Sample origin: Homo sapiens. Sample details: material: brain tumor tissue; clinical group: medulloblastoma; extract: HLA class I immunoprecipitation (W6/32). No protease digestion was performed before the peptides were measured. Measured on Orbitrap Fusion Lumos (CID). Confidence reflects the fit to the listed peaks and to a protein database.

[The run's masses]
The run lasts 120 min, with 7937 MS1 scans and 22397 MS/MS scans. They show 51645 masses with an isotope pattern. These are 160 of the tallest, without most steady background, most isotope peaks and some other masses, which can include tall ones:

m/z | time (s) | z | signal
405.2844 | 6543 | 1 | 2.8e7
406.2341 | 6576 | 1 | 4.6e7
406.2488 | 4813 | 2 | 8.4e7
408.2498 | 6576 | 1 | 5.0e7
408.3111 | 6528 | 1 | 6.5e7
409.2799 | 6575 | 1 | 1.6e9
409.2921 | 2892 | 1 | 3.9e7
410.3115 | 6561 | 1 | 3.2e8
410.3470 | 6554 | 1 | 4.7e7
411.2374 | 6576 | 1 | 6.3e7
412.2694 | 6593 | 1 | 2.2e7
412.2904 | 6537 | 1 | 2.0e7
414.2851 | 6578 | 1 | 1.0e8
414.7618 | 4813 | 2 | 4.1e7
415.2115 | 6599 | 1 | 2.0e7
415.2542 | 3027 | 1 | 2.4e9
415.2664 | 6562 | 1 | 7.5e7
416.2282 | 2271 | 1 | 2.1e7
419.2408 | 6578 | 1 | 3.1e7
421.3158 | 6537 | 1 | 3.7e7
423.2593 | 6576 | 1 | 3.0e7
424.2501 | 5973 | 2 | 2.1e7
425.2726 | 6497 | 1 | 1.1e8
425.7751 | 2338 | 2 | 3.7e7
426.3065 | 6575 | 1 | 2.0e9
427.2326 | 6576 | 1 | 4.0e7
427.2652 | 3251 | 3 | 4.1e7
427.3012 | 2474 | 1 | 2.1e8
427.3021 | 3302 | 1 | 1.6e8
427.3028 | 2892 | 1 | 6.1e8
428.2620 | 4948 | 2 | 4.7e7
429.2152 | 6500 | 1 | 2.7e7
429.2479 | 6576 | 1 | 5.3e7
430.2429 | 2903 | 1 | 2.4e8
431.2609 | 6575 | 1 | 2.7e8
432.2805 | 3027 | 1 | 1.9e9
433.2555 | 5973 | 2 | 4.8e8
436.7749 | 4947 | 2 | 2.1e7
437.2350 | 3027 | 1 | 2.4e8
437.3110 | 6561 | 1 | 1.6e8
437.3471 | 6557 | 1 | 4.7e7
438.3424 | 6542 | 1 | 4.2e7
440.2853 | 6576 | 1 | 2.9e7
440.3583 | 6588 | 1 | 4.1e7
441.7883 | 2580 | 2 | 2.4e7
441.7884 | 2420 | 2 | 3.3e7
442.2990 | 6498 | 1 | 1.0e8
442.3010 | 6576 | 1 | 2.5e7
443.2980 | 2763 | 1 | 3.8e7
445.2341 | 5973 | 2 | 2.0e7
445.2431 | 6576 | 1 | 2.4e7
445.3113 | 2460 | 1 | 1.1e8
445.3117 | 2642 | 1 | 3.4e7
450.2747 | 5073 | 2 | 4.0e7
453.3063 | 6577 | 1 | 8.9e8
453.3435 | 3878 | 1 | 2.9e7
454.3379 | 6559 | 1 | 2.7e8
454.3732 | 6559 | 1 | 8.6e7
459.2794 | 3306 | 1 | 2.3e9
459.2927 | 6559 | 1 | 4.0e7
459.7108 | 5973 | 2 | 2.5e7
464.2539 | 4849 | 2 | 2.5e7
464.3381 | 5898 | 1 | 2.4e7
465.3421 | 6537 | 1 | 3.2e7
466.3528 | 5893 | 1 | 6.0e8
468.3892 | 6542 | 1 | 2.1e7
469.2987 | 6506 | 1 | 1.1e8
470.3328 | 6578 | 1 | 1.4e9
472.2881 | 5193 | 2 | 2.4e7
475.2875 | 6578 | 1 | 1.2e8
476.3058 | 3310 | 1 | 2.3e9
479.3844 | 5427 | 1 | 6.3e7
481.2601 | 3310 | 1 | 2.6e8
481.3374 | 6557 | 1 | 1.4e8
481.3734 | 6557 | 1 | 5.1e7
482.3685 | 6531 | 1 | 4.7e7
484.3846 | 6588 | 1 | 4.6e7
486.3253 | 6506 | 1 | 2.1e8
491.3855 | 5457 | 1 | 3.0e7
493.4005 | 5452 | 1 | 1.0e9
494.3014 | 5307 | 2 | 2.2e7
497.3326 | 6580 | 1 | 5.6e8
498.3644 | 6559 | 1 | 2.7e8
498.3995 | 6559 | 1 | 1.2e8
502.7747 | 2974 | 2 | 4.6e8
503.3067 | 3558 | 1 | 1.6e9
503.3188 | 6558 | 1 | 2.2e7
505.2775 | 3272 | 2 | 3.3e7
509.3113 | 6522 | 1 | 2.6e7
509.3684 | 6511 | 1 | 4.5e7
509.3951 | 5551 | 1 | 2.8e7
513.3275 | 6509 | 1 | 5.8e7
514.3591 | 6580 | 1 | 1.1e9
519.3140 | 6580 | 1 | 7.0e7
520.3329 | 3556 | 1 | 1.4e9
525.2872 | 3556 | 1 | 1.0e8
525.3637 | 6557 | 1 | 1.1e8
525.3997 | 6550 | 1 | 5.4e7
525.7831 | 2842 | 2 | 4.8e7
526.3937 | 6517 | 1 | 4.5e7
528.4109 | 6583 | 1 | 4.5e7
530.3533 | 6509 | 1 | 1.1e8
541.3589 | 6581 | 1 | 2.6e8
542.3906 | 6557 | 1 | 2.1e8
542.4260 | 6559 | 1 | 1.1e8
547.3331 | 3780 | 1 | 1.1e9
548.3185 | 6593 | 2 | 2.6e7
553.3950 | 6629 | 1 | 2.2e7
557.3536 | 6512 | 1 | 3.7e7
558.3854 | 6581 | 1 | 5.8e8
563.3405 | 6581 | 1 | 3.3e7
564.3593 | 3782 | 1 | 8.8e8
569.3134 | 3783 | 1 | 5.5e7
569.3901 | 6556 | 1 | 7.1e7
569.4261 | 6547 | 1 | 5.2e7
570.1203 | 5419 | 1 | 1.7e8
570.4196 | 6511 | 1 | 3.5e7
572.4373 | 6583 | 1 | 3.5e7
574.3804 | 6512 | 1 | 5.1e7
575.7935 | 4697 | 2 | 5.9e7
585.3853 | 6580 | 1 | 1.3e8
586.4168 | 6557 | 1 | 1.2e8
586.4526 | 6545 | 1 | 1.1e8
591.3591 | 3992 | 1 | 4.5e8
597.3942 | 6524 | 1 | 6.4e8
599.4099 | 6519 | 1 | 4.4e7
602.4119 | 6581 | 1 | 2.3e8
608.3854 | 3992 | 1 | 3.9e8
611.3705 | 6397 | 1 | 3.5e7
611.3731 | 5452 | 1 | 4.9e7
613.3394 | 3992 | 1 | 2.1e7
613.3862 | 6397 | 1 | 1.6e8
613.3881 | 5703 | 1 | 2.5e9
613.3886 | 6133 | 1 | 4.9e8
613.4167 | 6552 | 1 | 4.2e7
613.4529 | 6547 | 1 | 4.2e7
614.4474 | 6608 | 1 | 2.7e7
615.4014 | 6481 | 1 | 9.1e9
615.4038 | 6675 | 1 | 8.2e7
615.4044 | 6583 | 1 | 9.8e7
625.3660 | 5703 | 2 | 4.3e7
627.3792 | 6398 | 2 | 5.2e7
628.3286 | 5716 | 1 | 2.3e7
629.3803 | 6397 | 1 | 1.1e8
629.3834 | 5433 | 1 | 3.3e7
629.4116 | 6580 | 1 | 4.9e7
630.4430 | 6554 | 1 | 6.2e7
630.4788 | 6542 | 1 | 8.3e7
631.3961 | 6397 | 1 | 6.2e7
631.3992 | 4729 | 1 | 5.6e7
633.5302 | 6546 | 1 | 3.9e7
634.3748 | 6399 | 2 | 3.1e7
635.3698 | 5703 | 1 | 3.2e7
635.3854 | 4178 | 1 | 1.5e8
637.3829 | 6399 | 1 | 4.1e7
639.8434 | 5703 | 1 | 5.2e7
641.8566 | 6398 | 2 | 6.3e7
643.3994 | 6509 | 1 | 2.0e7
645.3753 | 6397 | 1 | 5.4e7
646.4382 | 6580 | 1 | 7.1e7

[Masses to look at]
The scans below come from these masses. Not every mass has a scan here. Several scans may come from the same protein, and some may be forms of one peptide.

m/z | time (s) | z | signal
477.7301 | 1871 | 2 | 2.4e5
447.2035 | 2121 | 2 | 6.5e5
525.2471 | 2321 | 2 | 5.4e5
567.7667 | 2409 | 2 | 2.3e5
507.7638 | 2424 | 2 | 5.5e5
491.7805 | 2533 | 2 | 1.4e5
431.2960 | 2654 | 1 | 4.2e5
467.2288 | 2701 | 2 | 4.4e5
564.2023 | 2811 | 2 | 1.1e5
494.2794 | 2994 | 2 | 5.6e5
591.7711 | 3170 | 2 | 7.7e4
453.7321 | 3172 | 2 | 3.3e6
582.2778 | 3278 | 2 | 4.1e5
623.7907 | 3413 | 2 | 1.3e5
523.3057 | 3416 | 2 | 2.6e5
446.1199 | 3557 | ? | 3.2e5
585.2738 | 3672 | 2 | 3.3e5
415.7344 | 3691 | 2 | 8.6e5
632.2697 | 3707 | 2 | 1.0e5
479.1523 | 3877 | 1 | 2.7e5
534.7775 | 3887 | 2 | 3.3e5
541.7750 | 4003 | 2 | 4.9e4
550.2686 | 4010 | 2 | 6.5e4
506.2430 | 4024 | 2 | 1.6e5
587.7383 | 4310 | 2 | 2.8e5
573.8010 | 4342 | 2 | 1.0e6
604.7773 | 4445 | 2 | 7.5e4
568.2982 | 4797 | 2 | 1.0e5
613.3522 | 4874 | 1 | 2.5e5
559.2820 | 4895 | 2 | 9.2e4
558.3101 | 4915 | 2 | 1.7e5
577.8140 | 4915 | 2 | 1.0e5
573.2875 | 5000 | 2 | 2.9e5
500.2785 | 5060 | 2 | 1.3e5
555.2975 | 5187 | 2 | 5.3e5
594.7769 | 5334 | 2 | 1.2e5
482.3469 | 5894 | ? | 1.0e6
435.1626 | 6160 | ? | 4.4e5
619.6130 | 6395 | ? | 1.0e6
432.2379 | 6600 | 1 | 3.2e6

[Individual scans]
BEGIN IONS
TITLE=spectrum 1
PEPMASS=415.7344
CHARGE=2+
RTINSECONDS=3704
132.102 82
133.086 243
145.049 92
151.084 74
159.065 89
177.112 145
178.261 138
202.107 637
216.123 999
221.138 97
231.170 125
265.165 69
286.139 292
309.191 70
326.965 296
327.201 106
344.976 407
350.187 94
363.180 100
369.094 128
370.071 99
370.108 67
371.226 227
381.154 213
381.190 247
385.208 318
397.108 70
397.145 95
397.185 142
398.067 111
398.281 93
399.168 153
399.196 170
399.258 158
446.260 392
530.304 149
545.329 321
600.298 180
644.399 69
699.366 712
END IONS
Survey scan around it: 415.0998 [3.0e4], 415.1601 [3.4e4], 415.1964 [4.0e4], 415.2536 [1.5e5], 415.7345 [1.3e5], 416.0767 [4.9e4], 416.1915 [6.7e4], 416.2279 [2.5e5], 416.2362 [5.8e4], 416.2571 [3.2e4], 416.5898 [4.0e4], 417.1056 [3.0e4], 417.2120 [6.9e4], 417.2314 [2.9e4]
Call: DAVVSQVL, probability 99%
Peak assignments: 132.102: y1, 231.170: y2, 286.139: b3, 385.208: b4, 446.260: y4, 545.329: y5, 600.298: b6, 644.399: y6, 699.366: b7

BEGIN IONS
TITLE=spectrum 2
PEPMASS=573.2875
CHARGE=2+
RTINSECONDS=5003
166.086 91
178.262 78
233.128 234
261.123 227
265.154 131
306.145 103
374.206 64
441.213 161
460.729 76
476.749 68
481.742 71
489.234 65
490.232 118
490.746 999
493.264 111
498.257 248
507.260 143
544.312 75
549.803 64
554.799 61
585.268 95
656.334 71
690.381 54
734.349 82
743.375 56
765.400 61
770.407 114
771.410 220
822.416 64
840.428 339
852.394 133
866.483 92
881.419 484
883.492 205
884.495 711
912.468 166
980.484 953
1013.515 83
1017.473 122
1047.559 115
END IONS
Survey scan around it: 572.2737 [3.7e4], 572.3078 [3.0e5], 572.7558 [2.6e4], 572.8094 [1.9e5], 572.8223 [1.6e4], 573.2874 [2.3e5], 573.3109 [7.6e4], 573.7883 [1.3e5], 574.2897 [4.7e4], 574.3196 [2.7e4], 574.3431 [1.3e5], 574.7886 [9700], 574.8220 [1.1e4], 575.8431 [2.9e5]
Call: DM(+15.99)LLRATYF, probability 40%
Peak assignments: 166.086: y1, 374.206: internal M(+15.99)LL, 481.742: b8-H2O 2+, 489.234: b4, 490.746: b8 2+, 507.260: y8-NH3 2+, 770.407: y6, 866.483: y7-NH3, 883.492: y7, 980.484: b8, 1013.515: y8-NH3

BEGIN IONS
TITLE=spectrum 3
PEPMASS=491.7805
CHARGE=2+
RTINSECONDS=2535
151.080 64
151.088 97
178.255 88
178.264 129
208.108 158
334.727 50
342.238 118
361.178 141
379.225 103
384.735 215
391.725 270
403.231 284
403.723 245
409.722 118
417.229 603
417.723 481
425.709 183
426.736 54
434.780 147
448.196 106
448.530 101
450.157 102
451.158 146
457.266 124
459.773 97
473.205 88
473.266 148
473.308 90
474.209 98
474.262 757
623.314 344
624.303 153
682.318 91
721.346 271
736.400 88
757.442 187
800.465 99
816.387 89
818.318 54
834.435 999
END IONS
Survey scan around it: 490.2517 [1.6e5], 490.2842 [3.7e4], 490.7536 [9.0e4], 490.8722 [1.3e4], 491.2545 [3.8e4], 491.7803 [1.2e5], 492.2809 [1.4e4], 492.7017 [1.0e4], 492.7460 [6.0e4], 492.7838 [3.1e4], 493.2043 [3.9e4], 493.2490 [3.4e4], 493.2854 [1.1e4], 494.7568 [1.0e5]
Call: QPSISQPIL, probability 35%; alternatively QPATKDPLL, probability 25%
The evidence is split between these peptides.
Peak assignments for the first candidate: 208.108: b2-H2O, 342.238: y3, 623.314: b6-H2O, 624.303: b6-NH3, 721.346: b7-NH3, 757.442: y7, 834.435: b8-NH3

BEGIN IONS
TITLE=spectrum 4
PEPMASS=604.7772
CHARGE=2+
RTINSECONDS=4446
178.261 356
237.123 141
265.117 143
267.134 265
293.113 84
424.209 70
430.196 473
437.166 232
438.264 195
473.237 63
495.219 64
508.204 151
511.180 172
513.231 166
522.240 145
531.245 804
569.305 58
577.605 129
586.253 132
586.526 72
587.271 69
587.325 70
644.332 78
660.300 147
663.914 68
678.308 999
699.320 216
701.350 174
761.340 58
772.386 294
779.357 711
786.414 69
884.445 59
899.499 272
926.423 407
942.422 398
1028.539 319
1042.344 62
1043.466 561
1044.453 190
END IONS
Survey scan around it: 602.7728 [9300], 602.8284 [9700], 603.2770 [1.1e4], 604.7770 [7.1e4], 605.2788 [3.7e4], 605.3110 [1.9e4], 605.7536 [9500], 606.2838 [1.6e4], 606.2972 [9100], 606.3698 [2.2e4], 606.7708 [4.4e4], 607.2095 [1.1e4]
Call: TYGDAGLTYTF, probability 99%
Peak assignments: 237.123: a2, 265.117: b2, 267.134: y2, 430.196: y3, 437.166: b4, 508.204: b5, 513.231: y4-H2O, 531.245: y4, 644.332: y5, 660.300: b7-H2O, 678.308: b7, 701.350: y6, 761.340: b8-H2O, 772.386: y7, 779.357: b8, 926.423: y9-H2O, 942.422: b9, 1043.466: b10

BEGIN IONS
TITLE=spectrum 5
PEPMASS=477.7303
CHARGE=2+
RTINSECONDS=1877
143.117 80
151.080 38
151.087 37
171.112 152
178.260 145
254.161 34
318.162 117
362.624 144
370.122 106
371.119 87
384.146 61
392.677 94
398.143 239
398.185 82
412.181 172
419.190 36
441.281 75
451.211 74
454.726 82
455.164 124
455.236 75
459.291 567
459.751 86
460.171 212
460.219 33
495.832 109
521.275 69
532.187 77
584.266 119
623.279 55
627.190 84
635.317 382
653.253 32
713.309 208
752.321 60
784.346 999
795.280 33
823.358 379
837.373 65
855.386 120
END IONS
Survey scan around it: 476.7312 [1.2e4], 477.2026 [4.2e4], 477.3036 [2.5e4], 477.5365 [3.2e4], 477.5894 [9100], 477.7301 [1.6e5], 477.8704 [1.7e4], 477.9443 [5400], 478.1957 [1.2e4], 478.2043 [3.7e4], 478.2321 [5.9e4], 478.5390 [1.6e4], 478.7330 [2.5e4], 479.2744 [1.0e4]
Call: VAAEDHEAL, probability 99%
Peak assignments: 143.117: a2, 171.112: b2, 392.677: y7 2+, 412.181: b8 2+, 419.190: y8-H2O 2+, 584.266: y5, 623.279: b6, 713.309: y6, 752.321: b7, 784.346: y7, 823.358: b8, 837.373: y8-H2O, 855.386: y8

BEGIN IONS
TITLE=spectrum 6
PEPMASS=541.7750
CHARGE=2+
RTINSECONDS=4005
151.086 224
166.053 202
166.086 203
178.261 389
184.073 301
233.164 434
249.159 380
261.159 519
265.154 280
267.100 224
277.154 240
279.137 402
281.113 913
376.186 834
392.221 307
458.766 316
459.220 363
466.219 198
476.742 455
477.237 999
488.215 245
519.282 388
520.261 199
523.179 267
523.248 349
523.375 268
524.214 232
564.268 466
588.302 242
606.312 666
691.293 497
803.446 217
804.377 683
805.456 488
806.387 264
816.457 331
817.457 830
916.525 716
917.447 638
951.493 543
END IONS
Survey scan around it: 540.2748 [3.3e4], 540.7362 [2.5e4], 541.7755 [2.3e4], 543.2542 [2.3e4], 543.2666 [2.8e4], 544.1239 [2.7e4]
Call: IYIESPITM(+15.99), probability 99%
Peak assignments: 166.053: y1, 249.159: a2, 267.100: y2, 277.154: b2, 477.237: y4, 519.282: b4, 564.268: y5, 588.302: b5-H2O, 606.312: b5, 816.457: b7

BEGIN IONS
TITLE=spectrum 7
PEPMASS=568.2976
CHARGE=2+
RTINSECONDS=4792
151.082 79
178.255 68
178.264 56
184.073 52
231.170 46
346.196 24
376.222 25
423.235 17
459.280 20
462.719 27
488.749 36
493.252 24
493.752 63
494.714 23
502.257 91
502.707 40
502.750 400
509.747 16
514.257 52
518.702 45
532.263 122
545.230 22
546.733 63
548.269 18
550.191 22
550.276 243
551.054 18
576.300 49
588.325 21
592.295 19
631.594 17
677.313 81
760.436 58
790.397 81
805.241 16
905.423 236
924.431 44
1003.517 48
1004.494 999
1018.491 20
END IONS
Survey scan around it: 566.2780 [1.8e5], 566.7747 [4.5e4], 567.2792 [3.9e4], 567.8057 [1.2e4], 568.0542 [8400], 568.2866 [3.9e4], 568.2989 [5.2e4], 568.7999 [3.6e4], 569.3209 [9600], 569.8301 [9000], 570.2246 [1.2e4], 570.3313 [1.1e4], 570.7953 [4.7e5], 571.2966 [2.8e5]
Call: LPSSYELDVL, probability 95%
Peak assignments: 231.170: y2, 346.196: y3, 459.280: y4, 548.269: b5, 588.325: y5, 677.313: b6, 790.397: b7, 905.423: b8, 1004.494: b9

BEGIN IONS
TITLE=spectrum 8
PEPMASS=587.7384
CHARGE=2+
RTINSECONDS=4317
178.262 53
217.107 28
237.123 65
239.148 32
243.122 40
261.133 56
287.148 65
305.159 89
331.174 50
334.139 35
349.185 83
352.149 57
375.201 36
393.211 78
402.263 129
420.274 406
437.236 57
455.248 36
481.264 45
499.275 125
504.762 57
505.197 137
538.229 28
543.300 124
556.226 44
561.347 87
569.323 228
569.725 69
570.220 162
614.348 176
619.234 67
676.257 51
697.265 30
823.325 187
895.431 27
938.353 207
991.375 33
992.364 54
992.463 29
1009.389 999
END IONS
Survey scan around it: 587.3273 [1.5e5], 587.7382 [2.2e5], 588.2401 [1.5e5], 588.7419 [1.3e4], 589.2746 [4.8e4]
Call: YPDENGFDAF, probability 98%
Peak assignments: 237.123: y2, 334.139: y3-H2O, 352.149: y3, 505.197: b4, 538.229: y5-H2O, 619.234: b5, 676.257: b6, 823.325: b7, 938.353: b8, 991.375: b9-H2O, 992.364: b9-NH3, 1009.389: b9

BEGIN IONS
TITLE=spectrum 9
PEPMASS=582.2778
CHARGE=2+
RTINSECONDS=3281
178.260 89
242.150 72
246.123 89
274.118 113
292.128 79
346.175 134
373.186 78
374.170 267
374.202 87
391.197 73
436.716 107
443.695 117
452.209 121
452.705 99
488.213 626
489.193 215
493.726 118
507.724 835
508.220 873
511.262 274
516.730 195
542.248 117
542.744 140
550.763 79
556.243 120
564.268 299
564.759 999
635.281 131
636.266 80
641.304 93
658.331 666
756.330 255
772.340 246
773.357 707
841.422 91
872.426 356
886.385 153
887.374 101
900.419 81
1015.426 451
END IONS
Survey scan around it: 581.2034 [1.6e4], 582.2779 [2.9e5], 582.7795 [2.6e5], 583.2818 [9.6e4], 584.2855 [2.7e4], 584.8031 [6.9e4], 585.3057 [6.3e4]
Call: QYVDFHNQL, probability 99%
Peak assignments: 242.150: y2-H2O, 274.118: b2-H2O, 292.128: b2, 373.186: b3-H2O, 374.170: b3-NH3, 374.202: y3, 391.197: b3, 436.716: y7 2+, 443.695: b7-H2O 2+, 452.705: b7 2+, 488.213: b4-H2O, 489.193: b4-NH3, 507.724: b8-H2O 2+, 508.220: b8-NH3 2+, 511.262: y4, 516.730: b8 2+, 635.281: b5-H2O, 636.266: b5-NH3, 641.304: y5-NH3, 658.331: y5, 756.330: y6-NH3, 772.340: b6-H2O, 773.357: y6, 872.426: y7, 886.385: b7-H2O, 887.374: b7-NH3, 1015.426: b8-NH3

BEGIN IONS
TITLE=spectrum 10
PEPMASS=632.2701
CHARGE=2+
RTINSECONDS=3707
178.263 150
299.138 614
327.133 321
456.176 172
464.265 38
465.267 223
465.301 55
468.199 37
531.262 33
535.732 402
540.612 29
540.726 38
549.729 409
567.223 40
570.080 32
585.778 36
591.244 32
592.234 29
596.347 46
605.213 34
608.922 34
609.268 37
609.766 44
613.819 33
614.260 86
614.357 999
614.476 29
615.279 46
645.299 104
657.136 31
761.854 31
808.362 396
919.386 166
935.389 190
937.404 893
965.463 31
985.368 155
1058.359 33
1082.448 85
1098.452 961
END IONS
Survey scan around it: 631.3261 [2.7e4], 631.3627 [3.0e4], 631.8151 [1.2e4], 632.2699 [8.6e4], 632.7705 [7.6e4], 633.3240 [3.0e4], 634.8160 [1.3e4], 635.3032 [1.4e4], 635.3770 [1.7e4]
Call: YYEYNHDLF, probability 99%
Peak assignments: 299.138: a2, 327.133: b2, 456.176: b3, 540.726: b8-H2O 2+, 549.729: b8 2+, 645.299: y5, 808.362: y6, 919.386: y7-H2O, 937.404: y7, 985.368: b7, 1082.448: y8-H2O, 1098.452: b8

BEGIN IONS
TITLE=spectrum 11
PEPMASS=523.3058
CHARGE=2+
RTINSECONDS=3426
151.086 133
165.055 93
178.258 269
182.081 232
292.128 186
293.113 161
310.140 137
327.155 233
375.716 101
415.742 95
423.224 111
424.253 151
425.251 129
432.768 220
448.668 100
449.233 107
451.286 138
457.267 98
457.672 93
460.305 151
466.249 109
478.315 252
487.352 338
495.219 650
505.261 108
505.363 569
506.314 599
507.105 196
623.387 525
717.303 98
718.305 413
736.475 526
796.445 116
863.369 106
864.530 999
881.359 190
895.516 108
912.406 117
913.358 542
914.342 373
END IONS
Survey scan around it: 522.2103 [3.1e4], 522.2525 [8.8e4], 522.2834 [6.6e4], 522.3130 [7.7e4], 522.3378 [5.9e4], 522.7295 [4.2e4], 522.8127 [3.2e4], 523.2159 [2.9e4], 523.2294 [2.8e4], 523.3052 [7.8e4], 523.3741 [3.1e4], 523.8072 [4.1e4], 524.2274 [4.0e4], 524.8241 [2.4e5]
Call: KPNGLILQY, probability 90%
Peak assignments: 182.081: y1, 292.128: y2-H2O, 293.113: y2-NH3, 310.140: y2, 423.224: y3, 424.253: b8-NH3 2+, 432.768: b8 2+, 623.387: b6, 736.475: b7, 864.530: b8

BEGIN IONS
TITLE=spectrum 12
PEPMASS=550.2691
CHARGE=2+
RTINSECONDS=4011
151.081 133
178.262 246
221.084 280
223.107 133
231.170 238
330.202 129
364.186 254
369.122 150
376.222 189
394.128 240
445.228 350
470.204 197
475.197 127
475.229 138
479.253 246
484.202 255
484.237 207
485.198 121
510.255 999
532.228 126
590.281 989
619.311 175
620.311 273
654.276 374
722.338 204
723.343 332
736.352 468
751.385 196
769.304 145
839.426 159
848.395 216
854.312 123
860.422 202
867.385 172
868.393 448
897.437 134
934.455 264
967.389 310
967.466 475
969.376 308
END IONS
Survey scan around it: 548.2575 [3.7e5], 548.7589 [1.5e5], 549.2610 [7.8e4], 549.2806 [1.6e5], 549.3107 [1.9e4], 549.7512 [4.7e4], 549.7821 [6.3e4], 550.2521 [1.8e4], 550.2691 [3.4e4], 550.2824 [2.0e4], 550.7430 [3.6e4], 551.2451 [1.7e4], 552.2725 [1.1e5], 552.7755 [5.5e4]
Call: SPPEVPEPTF, probability 75%
Peak assignments: 364.186: y3, 510.255: b5, 590.281: y5, 736.352: b7, 897.437: y8-H2O, 934.455: b9
Probably co-isolated: VYIDQTM(+15.99)VL [z=2] - 231.170: y2, 376.222: b3, 479.253: y4, 619.311: b5, 722.338: y6, 867.385: b7

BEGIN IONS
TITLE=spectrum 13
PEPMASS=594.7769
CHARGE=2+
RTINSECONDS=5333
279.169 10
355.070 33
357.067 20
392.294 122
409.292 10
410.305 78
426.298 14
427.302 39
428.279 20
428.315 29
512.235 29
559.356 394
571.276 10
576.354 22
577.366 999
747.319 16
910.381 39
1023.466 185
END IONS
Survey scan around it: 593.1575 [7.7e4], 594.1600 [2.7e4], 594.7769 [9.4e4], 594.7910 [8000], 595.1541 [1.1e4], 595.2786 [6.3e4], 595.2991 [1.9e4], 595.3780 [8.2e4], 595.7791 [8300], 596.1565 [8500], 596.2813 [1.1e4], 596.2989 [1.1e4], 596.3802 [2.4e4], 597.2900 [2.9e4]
Call: YPDEIEYIF, probability 90%
Peak assignments: 279.169: y2, 571.276: y4, 747.319: b6, 910.381: b7, 1023.466: b8

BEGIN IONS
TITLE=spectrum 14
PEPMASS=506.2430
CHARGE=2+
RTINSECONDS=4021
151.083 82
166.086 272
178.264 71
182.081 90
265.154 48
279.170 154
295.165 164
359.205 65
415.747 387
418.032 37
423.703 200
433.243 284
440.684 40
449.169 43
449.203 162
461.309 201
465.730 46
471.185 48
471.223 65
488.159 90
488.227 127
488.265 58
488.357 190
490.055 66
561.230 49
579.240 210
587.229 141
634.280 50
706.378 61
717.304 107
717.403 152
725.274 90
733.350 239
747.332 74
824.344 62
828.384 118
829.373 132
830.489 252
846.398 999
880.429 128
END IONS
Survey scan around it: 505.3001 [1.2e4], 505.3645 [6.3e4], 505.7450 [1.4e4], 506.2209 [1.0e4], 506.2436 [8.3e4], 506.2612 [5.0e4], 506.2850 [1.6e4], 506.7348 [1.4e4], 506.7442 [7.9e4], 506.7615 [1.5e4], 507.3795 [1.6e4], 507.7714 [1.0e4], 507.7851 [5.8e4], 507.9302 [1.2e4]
Call: EFNSTPAVF, probability 90%
Peak assignments: 166.086: y1, 265.154: y2, 433.243: y4, 561.230: b5-H2O, 579.240: b5, 747.332: b7, 828.384: b8-H2O, 829.373: b8-NH3, 846.398: b8

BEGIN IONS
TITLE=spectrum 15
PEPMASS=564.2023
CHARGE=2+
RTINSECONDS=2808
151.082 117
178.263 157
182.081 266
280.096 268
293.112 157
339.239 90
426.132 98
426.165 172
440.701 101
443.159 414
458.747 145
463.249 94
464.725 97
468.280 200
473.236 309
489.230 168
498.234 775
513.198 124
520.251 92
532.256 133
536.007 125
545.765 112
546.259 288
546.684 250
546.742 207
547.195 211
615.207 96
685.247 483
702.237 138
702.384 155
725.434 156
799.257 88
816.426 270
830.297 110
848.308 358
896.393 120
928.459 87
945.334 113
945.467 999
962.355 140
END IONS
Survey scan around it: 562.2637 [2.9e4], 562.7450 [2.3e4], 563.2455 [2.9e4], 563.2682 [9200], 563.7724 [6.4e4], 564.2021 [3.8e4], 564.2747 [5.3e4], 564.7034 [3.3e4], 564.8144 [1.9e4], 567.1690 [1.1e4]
Call: YFDSGDYNM(+15.99), probability 99%
Peak assignments: 280.096: y2, 426.132: y3-NH3, 426.165: b3, 443.159: y3, 513.198: b4, 615.207: y5, 685.247: b6, 702.237: y6, 799.257: y7-H2O, 830.297: b7-H2O, 848.308: b7, 945.334: b8-NH3, 962.355: b8
Probably co-isolated: KPIESFNEY [z=2] - 182.081: y1, 339.239: b3, 468.280: b4, 702.384: b6, 816.426: b7, 945.467: b8

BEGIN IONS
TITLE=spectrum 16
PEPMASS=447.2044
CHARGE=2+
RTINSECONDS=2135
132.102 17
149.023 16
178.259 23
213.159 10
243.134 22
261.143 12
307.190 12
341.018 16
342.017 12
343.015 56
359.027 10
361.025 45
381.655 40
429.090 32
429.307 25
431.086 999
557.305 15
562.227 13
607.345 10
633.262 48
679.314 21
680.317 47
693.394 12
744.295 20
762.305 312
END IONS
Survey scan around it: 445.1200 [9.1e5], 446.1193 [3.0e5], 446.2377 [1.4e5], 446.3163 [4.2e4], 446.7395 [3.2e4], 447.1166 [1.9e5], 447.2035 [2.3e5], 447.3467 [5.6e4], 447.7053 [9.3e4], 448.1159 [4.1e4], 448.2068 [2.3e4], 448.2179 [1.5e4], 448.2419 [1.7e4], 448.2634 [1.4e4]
Call: HPDPDAEL, probability 45%; alternatively REM(+15.99)EAEL, probability 30%; alternatively EERM(+15.99)AEL, probability 10%
The evidence is split between these peptides.
Peak assignments for the first candidate: 132.102: y1, 243.134: y2-H2O, 261.143: y2, 381.655: b7 2+, 562.227: b5, 633.262: b6, 744.295: b7-H2O, 762.305: b7

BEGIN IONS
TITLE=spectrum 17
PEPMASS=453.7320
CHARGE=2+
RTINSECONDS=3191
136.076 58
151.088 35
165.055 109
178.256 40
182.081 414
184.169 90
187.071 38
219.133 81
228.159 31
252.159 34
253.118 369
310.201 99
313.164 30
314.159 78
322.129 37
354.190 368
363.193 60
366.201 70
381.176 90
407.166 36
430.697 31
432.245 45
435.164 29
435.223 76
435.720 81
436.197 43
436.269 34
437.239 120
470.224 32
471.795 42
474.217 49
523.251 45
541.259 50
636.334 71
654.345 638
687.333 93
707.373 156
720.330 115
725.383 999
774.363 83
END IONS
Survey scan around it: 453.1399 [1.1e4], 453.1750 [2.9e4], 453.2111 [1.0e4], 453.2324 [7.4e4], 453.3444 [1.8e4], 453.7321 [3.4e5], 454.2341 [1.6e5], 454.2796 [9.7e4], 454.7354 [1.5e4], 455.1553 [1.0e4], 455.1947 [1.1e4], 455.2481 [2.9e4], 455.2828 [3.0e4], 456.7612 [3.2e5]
Call: EPTAAAIAY, probability 90%; alternatively EPTAAALAY, probability 10%
Mass alone cannot separate the I and L versions.
Peak assignments for the first candidate: 136.076: immonium Y, 182.081: y1, 253.118: y2, 366.201: y3, 381.176: b4-H2O, 437.239: y4, 470.224: b5, 523.251: b6-H2O, 541.259: b6, 636.334: b7-H2O, 654.345: b7, 707.373: b8-H2O, 725.383: b8

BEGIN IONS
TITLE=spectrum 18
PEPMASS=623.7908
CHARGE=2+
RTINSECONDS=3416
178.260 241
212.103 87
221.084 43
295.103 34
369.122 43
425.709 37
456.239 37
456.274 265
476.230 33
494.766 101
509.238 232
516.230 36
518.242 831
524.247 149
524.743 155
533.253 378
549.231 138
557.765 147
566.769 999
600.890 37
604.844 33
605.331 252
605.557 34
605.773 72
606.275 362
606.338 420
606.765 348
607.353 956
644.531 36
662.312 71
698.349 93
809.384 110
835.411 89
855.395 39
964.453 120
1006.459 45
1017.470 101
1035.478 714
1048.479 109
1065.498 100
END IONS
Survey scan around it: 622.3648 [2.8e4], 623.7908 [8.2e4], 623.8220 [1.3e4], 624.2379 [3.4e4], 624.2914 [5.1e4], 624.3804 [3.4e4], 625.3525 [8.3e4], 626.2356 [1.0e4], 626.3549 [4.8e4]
Call: NPPEFLHETY, probability 99%
Peak assignments: 212.103: b2, 509.238: y8-H2O 2+, 518.242: y8 2+, 524.247: b9-H2O 2+, 524.743: b9-NH3 2+, 533.253: b9 2+, 549.231: y4, 557.765: y9-H2O 2+, 566.769: y9 2+, 662.312: y5, 698.349: b6, 809.384: y6, 835.411: b7, 964.453: b8, 1017.470: y8-H2O, 1035.478: y8, 1048.479: b9-NH3, 1065.498: b9

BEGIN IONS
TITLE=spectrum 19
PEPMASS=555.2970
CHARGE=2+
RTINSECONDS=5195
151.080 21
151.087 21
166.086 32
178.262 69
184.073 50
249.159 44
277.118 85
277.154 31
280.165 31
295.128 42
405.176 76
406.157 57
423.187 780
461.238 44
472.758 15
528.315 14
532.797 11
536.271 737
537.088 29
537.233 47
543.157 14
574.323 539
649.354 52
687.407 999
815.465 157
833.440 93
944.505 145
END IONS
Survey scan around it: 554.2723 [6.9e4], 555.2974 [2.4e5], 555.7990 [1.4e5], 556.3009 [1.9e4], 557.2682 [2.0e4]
Call: LYPSIIQEF, probability 99%
Peak assignments: 166.086: y1, 249.159: a2, 277.118: y2-H2O, 277.154: b2, 295.128: y2, 405.176: y3-H2O, 406.157: y3-NH3, 423.187: y3, 461.238: b4, 536.271: y4, 574.323: b5, 649.354: y5, 687.407: b6, 815.465: b7, 833.440: y7, 944.505: b8

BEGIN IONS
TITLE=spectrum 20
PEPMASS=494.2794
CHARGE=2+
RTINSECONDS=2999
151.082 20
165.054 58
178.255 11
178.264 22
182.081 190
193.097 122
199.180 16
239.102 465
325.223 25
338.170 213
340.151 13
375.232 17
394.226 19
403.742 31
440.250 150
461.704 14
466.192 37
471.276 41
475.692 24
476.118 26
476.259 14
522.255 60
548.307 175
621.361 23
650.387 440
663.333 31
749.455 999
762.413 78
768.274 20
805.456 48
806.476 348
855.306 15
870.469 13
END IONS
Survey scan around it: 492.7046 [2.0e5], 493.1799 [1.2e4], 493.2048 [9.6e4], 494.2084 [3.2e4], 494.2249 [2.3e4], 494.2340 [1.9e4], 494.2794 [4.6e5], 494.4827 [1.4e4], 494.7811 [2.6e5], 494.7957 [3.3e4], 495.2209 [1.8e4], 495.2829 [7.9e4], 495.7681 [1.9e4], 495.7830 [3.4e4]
Call: KPVDPIVGY, probability 99%
Peak assignments: 182.081: y1, 239.102: y2, 325.223: b3, 338.170: y3, 375.232: b7 2+, 403.742: b8 2+, 440.250: b4, 548.307: y5, 621.361: internal PVDPIV, 650.387: b6, 663.333: y6, 749.455: b7, 806.476: b8

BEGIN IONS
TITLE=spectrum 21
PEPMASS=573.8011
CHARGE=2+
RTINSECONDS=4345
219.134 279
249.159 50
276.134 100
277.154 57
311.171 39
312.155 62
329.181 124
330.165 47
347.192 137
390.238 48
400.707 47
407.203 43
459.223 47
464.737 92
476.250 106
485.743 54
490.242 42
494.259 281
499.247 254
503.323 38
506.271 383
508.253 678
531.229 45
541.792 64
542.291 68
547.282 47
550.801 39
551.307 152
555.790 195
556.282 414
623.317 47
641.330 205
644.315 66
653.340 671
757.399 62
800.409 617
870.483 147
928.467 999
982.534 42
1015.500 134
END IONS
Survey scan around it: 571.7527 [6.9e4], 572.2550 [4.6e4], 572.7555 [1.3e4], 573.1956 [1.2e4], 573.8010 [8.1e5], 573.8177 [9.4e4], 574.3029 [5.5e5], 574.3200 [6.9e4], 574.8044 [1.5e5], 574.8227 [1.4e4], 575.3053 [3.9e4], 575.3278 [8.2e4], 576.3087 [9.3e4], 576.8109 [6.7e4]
Call: RYSVFFQSL, probability 99%
Peak assignments: 219.134: y2, 276.134: internal FQ, 329.181: y3-H2O, 330.165: y3-NH3, 347.192: y3, 400.707: b6 2+, 407.203: b3, 464.737: b7 2+, 476.250: y4-H2O, 494.259: y4, 499.247: b8-H2O 2+, 506.271: b4, 508.253: b8 2+, 623.317: y5-H2O, 641.330: y5, 653.340: b5, 800.409: b6, 928.467: b7, 1015.500: b8
Probably co-isolated: IYLLIHNNF [z=2] - 277.154: b2, 390.238: b3, 503.323: b4, 531.229: y4, 644.315: y5, 757.399: y6, 870.483: y7

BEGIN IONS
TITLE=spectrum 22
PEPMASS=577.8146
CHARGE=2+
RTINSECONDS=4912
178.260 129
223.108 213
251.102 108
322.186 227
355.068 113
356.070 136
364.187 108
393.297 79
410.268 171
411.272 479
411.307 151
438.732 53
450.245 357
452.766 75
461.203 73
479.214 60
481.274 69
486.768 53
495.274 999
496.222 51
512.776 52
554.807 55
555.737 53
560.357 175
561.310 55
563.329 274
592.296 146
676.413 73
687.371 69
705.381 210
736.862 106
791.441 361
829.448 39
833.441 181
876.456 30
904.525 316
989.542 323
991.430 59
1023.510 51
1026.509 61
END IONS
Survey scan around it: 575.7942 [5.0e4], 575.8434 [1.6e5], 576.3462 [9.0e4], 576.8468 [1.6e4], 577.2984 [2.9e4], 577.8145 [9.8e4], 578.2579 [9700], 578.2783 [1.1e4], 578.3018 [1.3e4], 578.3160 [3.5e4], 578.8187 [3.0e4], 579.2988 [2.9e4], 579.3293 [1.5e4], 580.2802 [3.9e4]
Call: SYIDLLQRF, probability 99%
Peak assignments: 223.108: a2, 251.102: b2, 322.186: y2, 364.187: b3, 450.245: y3, 452.766: y7 2+, 461.203: b4-H2O, 479.214: b4, 495.274: b8 2+, 563.329: y4, 592.296: b5, 676.413: y5, 687.371: b6-H2O, 705.381: b6, 791.441: y6, 833.441: b7, 904.525: y7, 989.542: b8

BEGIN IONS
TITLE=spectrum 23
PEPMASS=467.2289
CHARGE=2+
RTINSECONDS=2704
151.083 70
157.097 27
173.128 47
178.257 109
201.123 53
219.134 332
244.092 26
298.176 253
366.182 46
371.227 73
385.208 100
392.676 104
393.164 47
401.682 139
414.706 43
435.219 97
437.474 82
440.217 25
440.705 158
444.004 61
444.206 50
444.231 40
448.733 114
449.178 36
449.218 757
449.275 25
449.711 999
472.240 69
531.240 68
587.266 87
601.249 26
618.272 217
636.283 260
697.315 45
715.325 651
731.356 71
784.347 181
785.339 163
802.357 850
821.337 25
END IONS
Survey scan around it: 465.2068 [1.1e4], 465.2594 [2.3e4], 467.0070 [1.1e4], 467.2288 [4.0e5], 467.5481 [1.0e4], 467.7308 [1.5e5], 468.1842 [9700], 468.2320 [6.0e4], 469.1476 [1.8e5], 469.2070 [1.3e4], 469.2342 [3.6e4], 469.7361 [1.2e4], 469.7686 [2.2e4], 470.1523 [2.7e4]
Call: SPISSDQSL, probability 99%
Peak assignments: 157.097: a2, 201.123: y2-H2O, 219.134: y2, 244.092: internal DQ, 298.176: b3, 385.208: b4, 444.206: y4-H2O, 472.240: b5, 531.240: y5-H2O, 587.266: b6, 618.272: y6-H2O, 636.283: y6, 697.315: b7-H2O, 715.325: b7, 731.356: y7-H2O, 784.347: b8-H2O, 802.357: b8

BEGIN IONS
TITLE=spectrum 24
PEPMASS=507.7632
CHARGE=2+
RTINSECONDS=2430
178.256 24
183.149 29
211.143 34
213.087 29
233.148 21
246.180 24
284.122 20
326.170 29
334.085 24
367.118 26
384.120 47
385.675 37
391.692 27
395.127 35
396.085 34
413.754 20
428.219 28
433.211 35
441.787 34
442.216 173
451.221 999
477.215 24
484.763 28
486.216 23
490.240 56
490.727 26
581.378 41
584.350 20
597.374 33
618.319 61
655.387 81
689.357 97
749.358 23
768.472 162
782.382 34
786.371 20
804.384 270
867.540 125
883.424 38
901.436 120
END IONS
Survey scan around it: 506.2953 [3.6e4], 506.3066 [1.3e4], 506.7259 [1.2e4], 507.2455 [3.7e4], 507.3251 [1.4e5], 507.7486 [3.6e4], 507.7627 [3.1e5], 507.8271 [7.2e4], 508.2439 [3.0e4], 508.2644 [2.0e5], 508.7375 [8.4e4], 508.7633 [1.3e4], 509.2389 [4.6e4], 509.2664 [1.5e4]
Call: LPDANRDTL, probability 99%
Peak assignments: 183.149: a2, 211.143: b2, 213.087: internal PD, 233.148: y2, 284.122: internal PDA, 326.170: b3, 391.692: b7 2+, 433.211: b8-H2O 2+, 442.216: b8 2+, 451.221: y8 2+, 618.319: y5, 689.357: y6, 782.382: b7, 786.371: y7-H2O, 804.384: y7, 883.424: b8, 901.436: y8

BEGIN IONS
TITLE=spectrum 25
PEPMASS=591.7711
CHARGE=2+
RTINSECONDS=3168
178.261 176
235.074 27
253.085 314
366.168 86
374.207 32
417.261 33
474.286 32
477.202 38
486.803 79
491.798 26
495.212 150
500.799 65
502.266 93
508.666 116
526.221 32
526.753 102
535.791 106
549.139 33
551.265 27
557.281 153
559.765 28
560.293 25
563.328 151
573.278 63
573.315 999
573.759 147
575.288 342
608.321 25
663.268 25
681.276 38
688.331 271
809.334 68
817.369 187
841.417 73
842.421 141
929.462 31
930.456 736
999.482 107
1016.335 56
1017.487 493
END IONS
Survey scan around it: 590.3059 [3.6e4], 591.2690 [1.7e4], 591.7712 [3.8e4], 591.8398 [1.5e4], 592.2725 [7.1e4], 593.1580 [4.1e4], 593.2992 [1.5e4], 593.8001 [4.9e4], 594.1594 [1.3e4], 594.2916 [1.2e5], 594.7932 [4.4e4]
Call: LPYQGEELSM(+15.99), probability 99%
Peak assignments: 235.074: y2-H2O, 253.085: y2, 366.168: y3, 374.207: b3, 477.202: y4-H2O, 495.212: y4, 502.266: b4, 663.268: y6-H2O, 681.276: y6, 688.331: b6, 809.334: y7, 817.369: b7, 930.456: b8, 999.482: b9-H2O, 1017.487: b9

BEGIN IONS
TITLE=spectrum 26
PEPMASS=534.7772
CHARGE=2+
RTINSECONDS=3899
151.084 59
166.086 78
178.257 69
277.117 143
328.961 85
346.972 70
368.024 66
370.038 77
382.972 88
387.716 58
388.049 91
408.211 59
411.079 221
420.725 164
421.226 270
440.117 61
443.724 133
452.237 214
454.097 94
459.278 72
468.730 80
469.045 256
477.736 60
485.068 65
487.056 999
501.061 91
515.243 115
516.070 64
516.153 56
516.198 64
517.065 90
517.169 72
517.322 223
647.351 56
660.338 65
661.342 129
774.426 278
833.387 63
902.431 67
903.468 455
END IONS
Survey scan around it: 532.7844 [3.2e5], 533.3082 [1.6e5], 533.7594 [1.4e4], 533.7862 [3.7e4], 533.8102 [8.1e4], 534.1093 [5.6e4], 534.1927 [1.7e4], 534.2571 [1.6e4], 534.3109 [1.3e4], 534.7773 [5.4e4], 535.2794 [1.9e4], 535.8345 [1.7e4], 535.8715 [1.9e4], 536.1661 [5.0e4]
Call: RYNGGLLEF, probability 65%; alternatively RFNKDIEF, probability 25%
The evidence is split between these peptides.
Peak assignments for the first candidate: 166.086: y1, 277.117: y2-H2O, 387.716: b7 2+, 408.211: y3, 443.724: b8-NH3 2+, 452.237: b8 2+, 661.342: b6, 774.426: b7, 903.468: b8

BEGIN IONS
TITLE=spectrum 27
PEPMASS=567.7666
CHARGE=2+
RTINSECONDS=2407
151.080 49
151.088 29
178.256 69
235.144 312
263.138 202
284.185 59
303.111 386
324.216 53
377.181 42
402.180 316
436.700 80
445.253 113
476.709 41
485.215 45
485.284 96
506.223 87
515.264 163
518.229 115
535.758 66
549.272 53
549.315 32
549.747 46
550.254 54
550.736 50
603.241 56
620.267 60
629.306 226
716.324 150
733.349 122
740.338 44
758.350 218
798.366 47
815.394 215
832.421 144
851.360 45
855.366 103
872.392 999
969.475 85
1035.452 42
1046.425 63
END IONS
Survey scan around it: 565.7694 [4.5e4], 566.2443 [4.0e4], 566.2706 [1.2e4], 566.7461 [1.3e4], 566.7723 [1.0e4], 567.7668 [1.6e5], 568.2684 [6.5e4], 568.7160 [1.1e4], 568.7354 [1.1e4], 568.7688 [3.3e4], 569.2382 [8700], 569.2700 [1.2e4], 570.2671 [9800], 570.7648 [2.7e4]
Call: VYNENLVHM(+15.99), probability 99%
Peak assignments: 235.144: a2, 263.138: b2, 303.111: y2, 377.181: b3, 402.180: y3, 436.700: y7 2+, 506.223: b4, 515.264: y4, 518.229: y8 2+, 603.241: b5-NH3, 620.267: b5, 629.306: y5, 716.324: b6-NH3, 733.349: b6, 740.338: y6-H2O, 758.350: y6, 815.394: b7-NH3, 832.421: b7, 855.366: y7-NH3, 872.392: y7, 969.475: b8, 1035.452: y8

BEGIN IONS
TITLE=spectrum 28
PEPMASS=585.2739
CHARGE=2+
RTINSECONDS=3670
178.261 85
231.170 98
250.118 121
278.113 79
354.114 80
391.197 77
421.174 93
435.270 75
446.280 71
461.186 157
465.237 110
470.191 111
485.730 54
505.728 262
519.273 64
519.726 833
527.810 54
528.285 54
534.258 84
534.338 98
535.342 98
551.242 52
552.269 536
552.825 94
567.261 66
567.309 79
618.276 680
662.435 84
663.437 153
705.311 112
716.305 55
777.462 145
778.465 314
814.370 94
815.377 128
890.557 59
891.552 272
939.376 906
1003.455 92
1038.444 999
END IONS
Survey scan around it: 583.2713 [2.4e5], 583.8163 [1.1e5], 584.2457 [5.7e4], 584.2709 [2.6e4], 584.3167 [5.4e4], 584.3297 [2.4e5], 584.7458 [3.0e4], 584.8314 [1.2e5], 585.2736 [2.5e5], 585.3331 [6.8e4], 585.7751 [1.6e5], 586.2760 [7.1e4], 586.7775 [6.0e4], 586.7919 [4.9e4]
Call: YPEEVSSM(+15.99)VL, probability 90%
Peak assignments: 231.170: y2, 421.174: internal VSSM(+15.99), 465.237: y4, 534.258: y5-H2O, 552.269: y5, 618.276: b5, 705.311: b6, 939.376: b8, 1038.444: b9
Probably co-isolated: NYIDKVRFL [z=2] - 278.113: b2, 391.197: b3, 435.270: y3, 534.338: y4, 662.435: y5, 777.462: y6

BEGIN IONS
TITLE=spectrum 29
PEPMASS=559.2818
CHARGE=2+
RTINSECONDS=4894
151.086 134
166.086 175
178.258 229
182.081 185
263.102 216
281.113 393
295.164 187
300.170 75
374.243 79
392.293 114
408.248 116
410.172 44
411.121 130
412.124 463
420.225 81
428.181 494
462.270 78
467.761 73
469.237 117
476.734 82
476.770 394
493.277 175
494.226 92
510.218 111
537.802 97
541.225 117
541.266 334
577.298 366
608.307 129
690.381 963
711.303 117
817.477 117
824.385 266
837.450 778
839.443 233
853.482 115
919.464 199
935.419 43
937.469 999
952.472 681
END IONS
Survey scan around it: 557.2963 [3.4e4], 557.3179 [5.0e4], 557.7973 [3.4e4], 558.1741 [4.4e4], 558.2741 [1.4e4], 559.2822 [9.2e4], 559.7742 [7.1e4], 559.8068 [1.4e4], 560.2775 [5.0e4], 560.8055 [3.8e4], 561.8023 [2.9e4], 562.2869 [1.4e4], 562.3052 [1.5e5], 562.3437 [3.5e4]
Call: KYGDIIFDF, probability 99%
Peak assignments: 166.086: y1, 263.102: y2-H2O, 281.113: y2, 374.243: internal IIF, 410.172: y3-H2O, 428.181: y3, 541.266: y4, 577.298: b5, 690.381: b6, 837.450: b7, 952.472: b8

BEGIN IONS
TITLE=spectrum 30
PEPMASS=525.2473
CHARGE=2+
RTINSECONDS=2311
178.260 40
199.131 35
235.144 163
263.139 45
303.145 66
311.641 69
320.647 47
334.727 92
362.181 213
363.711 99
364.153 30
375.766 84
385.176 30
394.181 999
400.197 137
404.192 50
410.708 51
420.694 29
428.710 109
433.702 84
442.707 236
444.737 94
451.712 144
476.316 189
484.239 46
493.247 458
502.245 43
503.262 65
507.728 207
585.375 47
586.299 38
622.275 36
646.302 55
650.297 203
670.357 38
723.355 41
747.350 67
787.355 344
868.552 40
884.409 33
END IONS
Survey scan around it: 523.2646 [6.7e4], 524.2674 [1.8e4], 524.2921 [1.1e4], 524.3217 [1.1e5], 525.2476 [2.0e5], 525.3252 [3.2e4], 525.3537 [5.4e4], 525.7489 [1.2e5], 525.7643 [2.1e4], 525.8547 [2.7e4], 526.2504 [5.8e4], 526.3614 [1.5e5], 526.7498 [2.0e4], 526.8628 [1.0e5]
Call: YVHM(+15.99)VTHF, probability 99%
Peak assignments: 235.144: a2, 263.139: b2, 303.145: y2, 362.181: y6-CH4SO 2+, 385.176: y6-H2O 2+, 394.181: y6 2+, 400.197: b3, 404.192: y3, 433.702: b7-H2O 2+, 442.707: b7 2+, 493.247: precursor-CH4SO 2+, 503.262: y4, 586.299: y5-CH4SO, 646.302: b5, 650.297: y5, 723.355: y6-CH4SO, 747.350: b6, 787.355: y6, 884.409: b7

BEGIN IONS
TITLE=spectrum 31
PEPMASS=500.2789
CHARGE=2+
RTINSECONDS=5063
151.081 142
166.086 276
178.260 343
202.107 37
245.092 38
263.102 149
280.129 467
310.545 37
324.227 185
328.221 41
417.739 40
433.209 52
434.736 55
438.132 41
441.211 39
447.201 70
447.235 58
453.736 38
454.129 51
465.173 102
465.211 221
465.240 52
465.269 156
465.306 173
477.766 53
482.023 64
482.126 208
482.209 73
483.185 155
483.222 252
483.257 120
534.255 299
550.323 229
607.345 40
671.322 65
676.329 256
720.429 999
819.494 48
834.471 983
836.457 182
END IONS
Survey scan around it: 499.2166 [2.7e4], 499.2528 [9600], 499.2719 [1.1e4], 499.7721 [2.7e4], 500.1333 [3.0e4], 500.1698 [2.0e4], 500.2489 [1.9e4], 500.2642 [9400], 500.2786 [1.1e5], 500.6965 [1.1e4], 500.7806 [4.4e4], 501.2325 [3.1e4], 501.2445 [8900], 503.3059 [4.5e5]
Call: IPLPEGINF, probability 98%
Peak assignments: 166.086: y1, 263.102: y2-NH3, 280.129: y2, 324.227: b3, 433.209: y4-NH3, 550.323: b5, 607.345: b6, 676.329: y6, 720.429: b7, 834.471: b8

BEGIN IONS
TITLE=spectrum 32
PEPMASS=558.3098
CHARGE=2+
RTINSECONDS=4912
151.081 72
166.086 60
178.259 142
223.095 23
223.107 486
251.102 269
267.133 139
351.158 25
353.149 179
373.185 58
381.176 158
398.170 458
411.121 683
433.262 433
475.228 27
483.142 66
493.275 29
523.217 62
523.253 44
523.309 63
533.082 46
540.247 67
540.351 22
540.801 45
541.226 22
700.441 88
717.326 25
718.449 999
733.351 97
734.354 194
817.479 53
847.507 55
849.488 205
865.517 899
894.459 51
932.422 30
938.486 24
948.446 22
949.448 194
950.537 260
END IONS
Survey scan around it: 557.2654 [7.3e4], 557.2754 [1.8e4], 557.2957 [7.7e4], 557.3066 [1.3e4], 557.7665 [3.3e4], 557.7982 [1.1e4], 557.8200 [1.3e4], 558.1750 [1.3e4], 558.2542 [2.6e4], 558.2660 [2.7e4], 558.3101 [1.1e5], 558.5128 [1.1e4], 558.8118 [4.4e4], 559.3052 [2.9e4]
Call: SYFPKILTF, probability 99%
Peak assignments: 166.086: y1, 223.107: a2, 251.102: b2, 267.133: y2, 398.170: b3, 433.262: y7 2+, 700.441: y6-H2O, 718.449: y6, 847.507: y7-H2O, 849.488: b7, 865.517: y7, 950.537: b8

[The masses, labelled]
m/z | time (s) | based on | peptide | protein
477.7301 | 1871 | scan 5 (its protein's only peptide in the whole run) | VAAEDHEAL | NAT8L (rests on one peptide)
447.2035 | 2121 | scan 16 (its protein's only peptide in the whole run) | HPDPDAEL (only a guess) | RBM25, if the peptide is right (rests on one peptide)
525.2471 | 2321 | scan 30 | YVHM(+15.99)VTHF | TMBIM6
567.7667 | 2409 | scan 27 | VYNENLVHM(+15.99) | BCAS2
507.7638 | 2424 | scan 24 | LPDANRDTL | ARHGAP18
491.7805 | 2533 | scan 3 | QPSISQPIL (only a guess) | -
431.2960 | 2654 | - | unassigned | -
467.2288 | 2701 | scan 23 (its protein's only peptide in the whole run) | SPISSDQSL | MED1 (rests on one peptide)
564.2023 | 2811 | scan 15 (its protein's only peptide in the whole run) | YFDSGDYNM(+15.99) | ENSA (or a close relative) (rests on one peptide)
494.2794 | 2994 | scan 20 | KPVDPIVGY | COL12A1
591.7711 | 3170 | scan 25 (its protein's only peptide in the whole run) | LPYQGEELSM(+15.99) | SERPINB1 (rests on one peptide)
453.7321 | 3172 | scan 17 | EPTAAAIAY | HSPA8 (or a close relative)
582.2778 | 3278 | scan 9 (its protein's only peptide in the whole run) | QYVDFHNQL | ERCC5 (rests on one peptide)
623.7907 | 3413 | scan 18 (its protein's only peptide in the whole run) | NPPEFLHETY | CDH11 (rests on one peptide)
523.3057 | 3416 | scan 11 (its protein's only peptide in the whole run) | KPNGLILQY | PGM3 (rests on one peptide)
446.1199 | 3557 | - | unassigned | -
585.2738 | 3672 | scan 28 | YPEEVSSM(+15.99)VL | HSPA8
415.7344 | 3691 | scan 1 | DAVVSQVL | CHMP2A
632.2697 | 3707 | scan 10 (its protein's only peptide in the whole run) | YYEYNHDLF | SAV1 (rests on one peptide)
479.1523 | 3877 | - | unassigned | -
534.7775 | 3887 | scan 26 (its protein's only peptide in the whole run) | RYNGGLLEF (uncertain) | DZIP3, if the peptide is right (rests on one peptide)
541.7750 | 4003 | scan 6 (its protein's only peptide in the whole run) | IYIESPITM(+15.99) | FBXO11 (rests on one peptide)
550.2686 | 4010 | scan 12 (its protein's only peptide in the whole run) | SPPEVPEPTF (uncertain) | MANBAL, if the peptide is right (rests on one peptide)
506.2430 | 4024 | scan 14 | EFNSTPAVF | NRDC
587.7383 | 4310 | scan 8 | YPDENGFDAF | NRDC
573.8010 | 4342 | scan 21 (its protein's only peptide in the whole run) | RYSVFFQSL | PSMD6 (rests on one peptide)
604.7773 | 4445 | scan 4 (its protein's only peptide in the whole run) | TYGDAGLTYTF | ALKBH2 (rests on one peptide)
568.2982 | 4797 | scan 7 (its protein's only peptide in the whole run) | LPSSYELDVL | PCGF5 (rests on one peptide)
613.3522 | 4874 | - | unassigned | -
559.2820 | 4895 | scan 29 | KYGDIIFDF | WASHC5
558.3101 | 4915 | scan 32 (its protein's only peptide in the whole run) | SYFPKILTF | SLC39A8 (rests on one peptide)
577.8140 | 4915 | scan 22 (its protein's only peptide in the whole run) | SYIDLLQRF | WDR24 (rests on one peptide)
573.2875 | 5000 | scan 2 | DM(+15.99)LLRATYF (only a guess) | PLTP, if the peptide is right
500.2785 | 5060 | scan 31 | IPLPEGINF | PLTP
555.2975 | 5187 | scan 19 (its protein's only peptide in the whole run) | LYPSIIQEF | POLA1 (rests on one peptide)
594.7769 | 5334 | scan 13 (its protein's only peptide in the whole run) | YPDEIEYIF | VEGFA (rests on one peptide)
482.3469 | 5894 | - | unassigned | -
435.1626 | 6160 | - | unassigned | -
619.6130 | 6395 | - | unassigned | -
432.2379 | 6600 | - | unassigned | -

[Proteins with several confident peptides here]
- Scans 8 and 14: 2 peptides of Nardilysin (NRDC, O43847). These scans cover residues 246-255 and 783-791 of its 1151 residues.
- Scans 17 and 28: 2 peptides of Heat shock cognate 71 kDa protein (HSPA8, P11142). These scans cover residues 115-124 and 175-183 of its 646 residues. 1 of the peptides could also come from a close relative.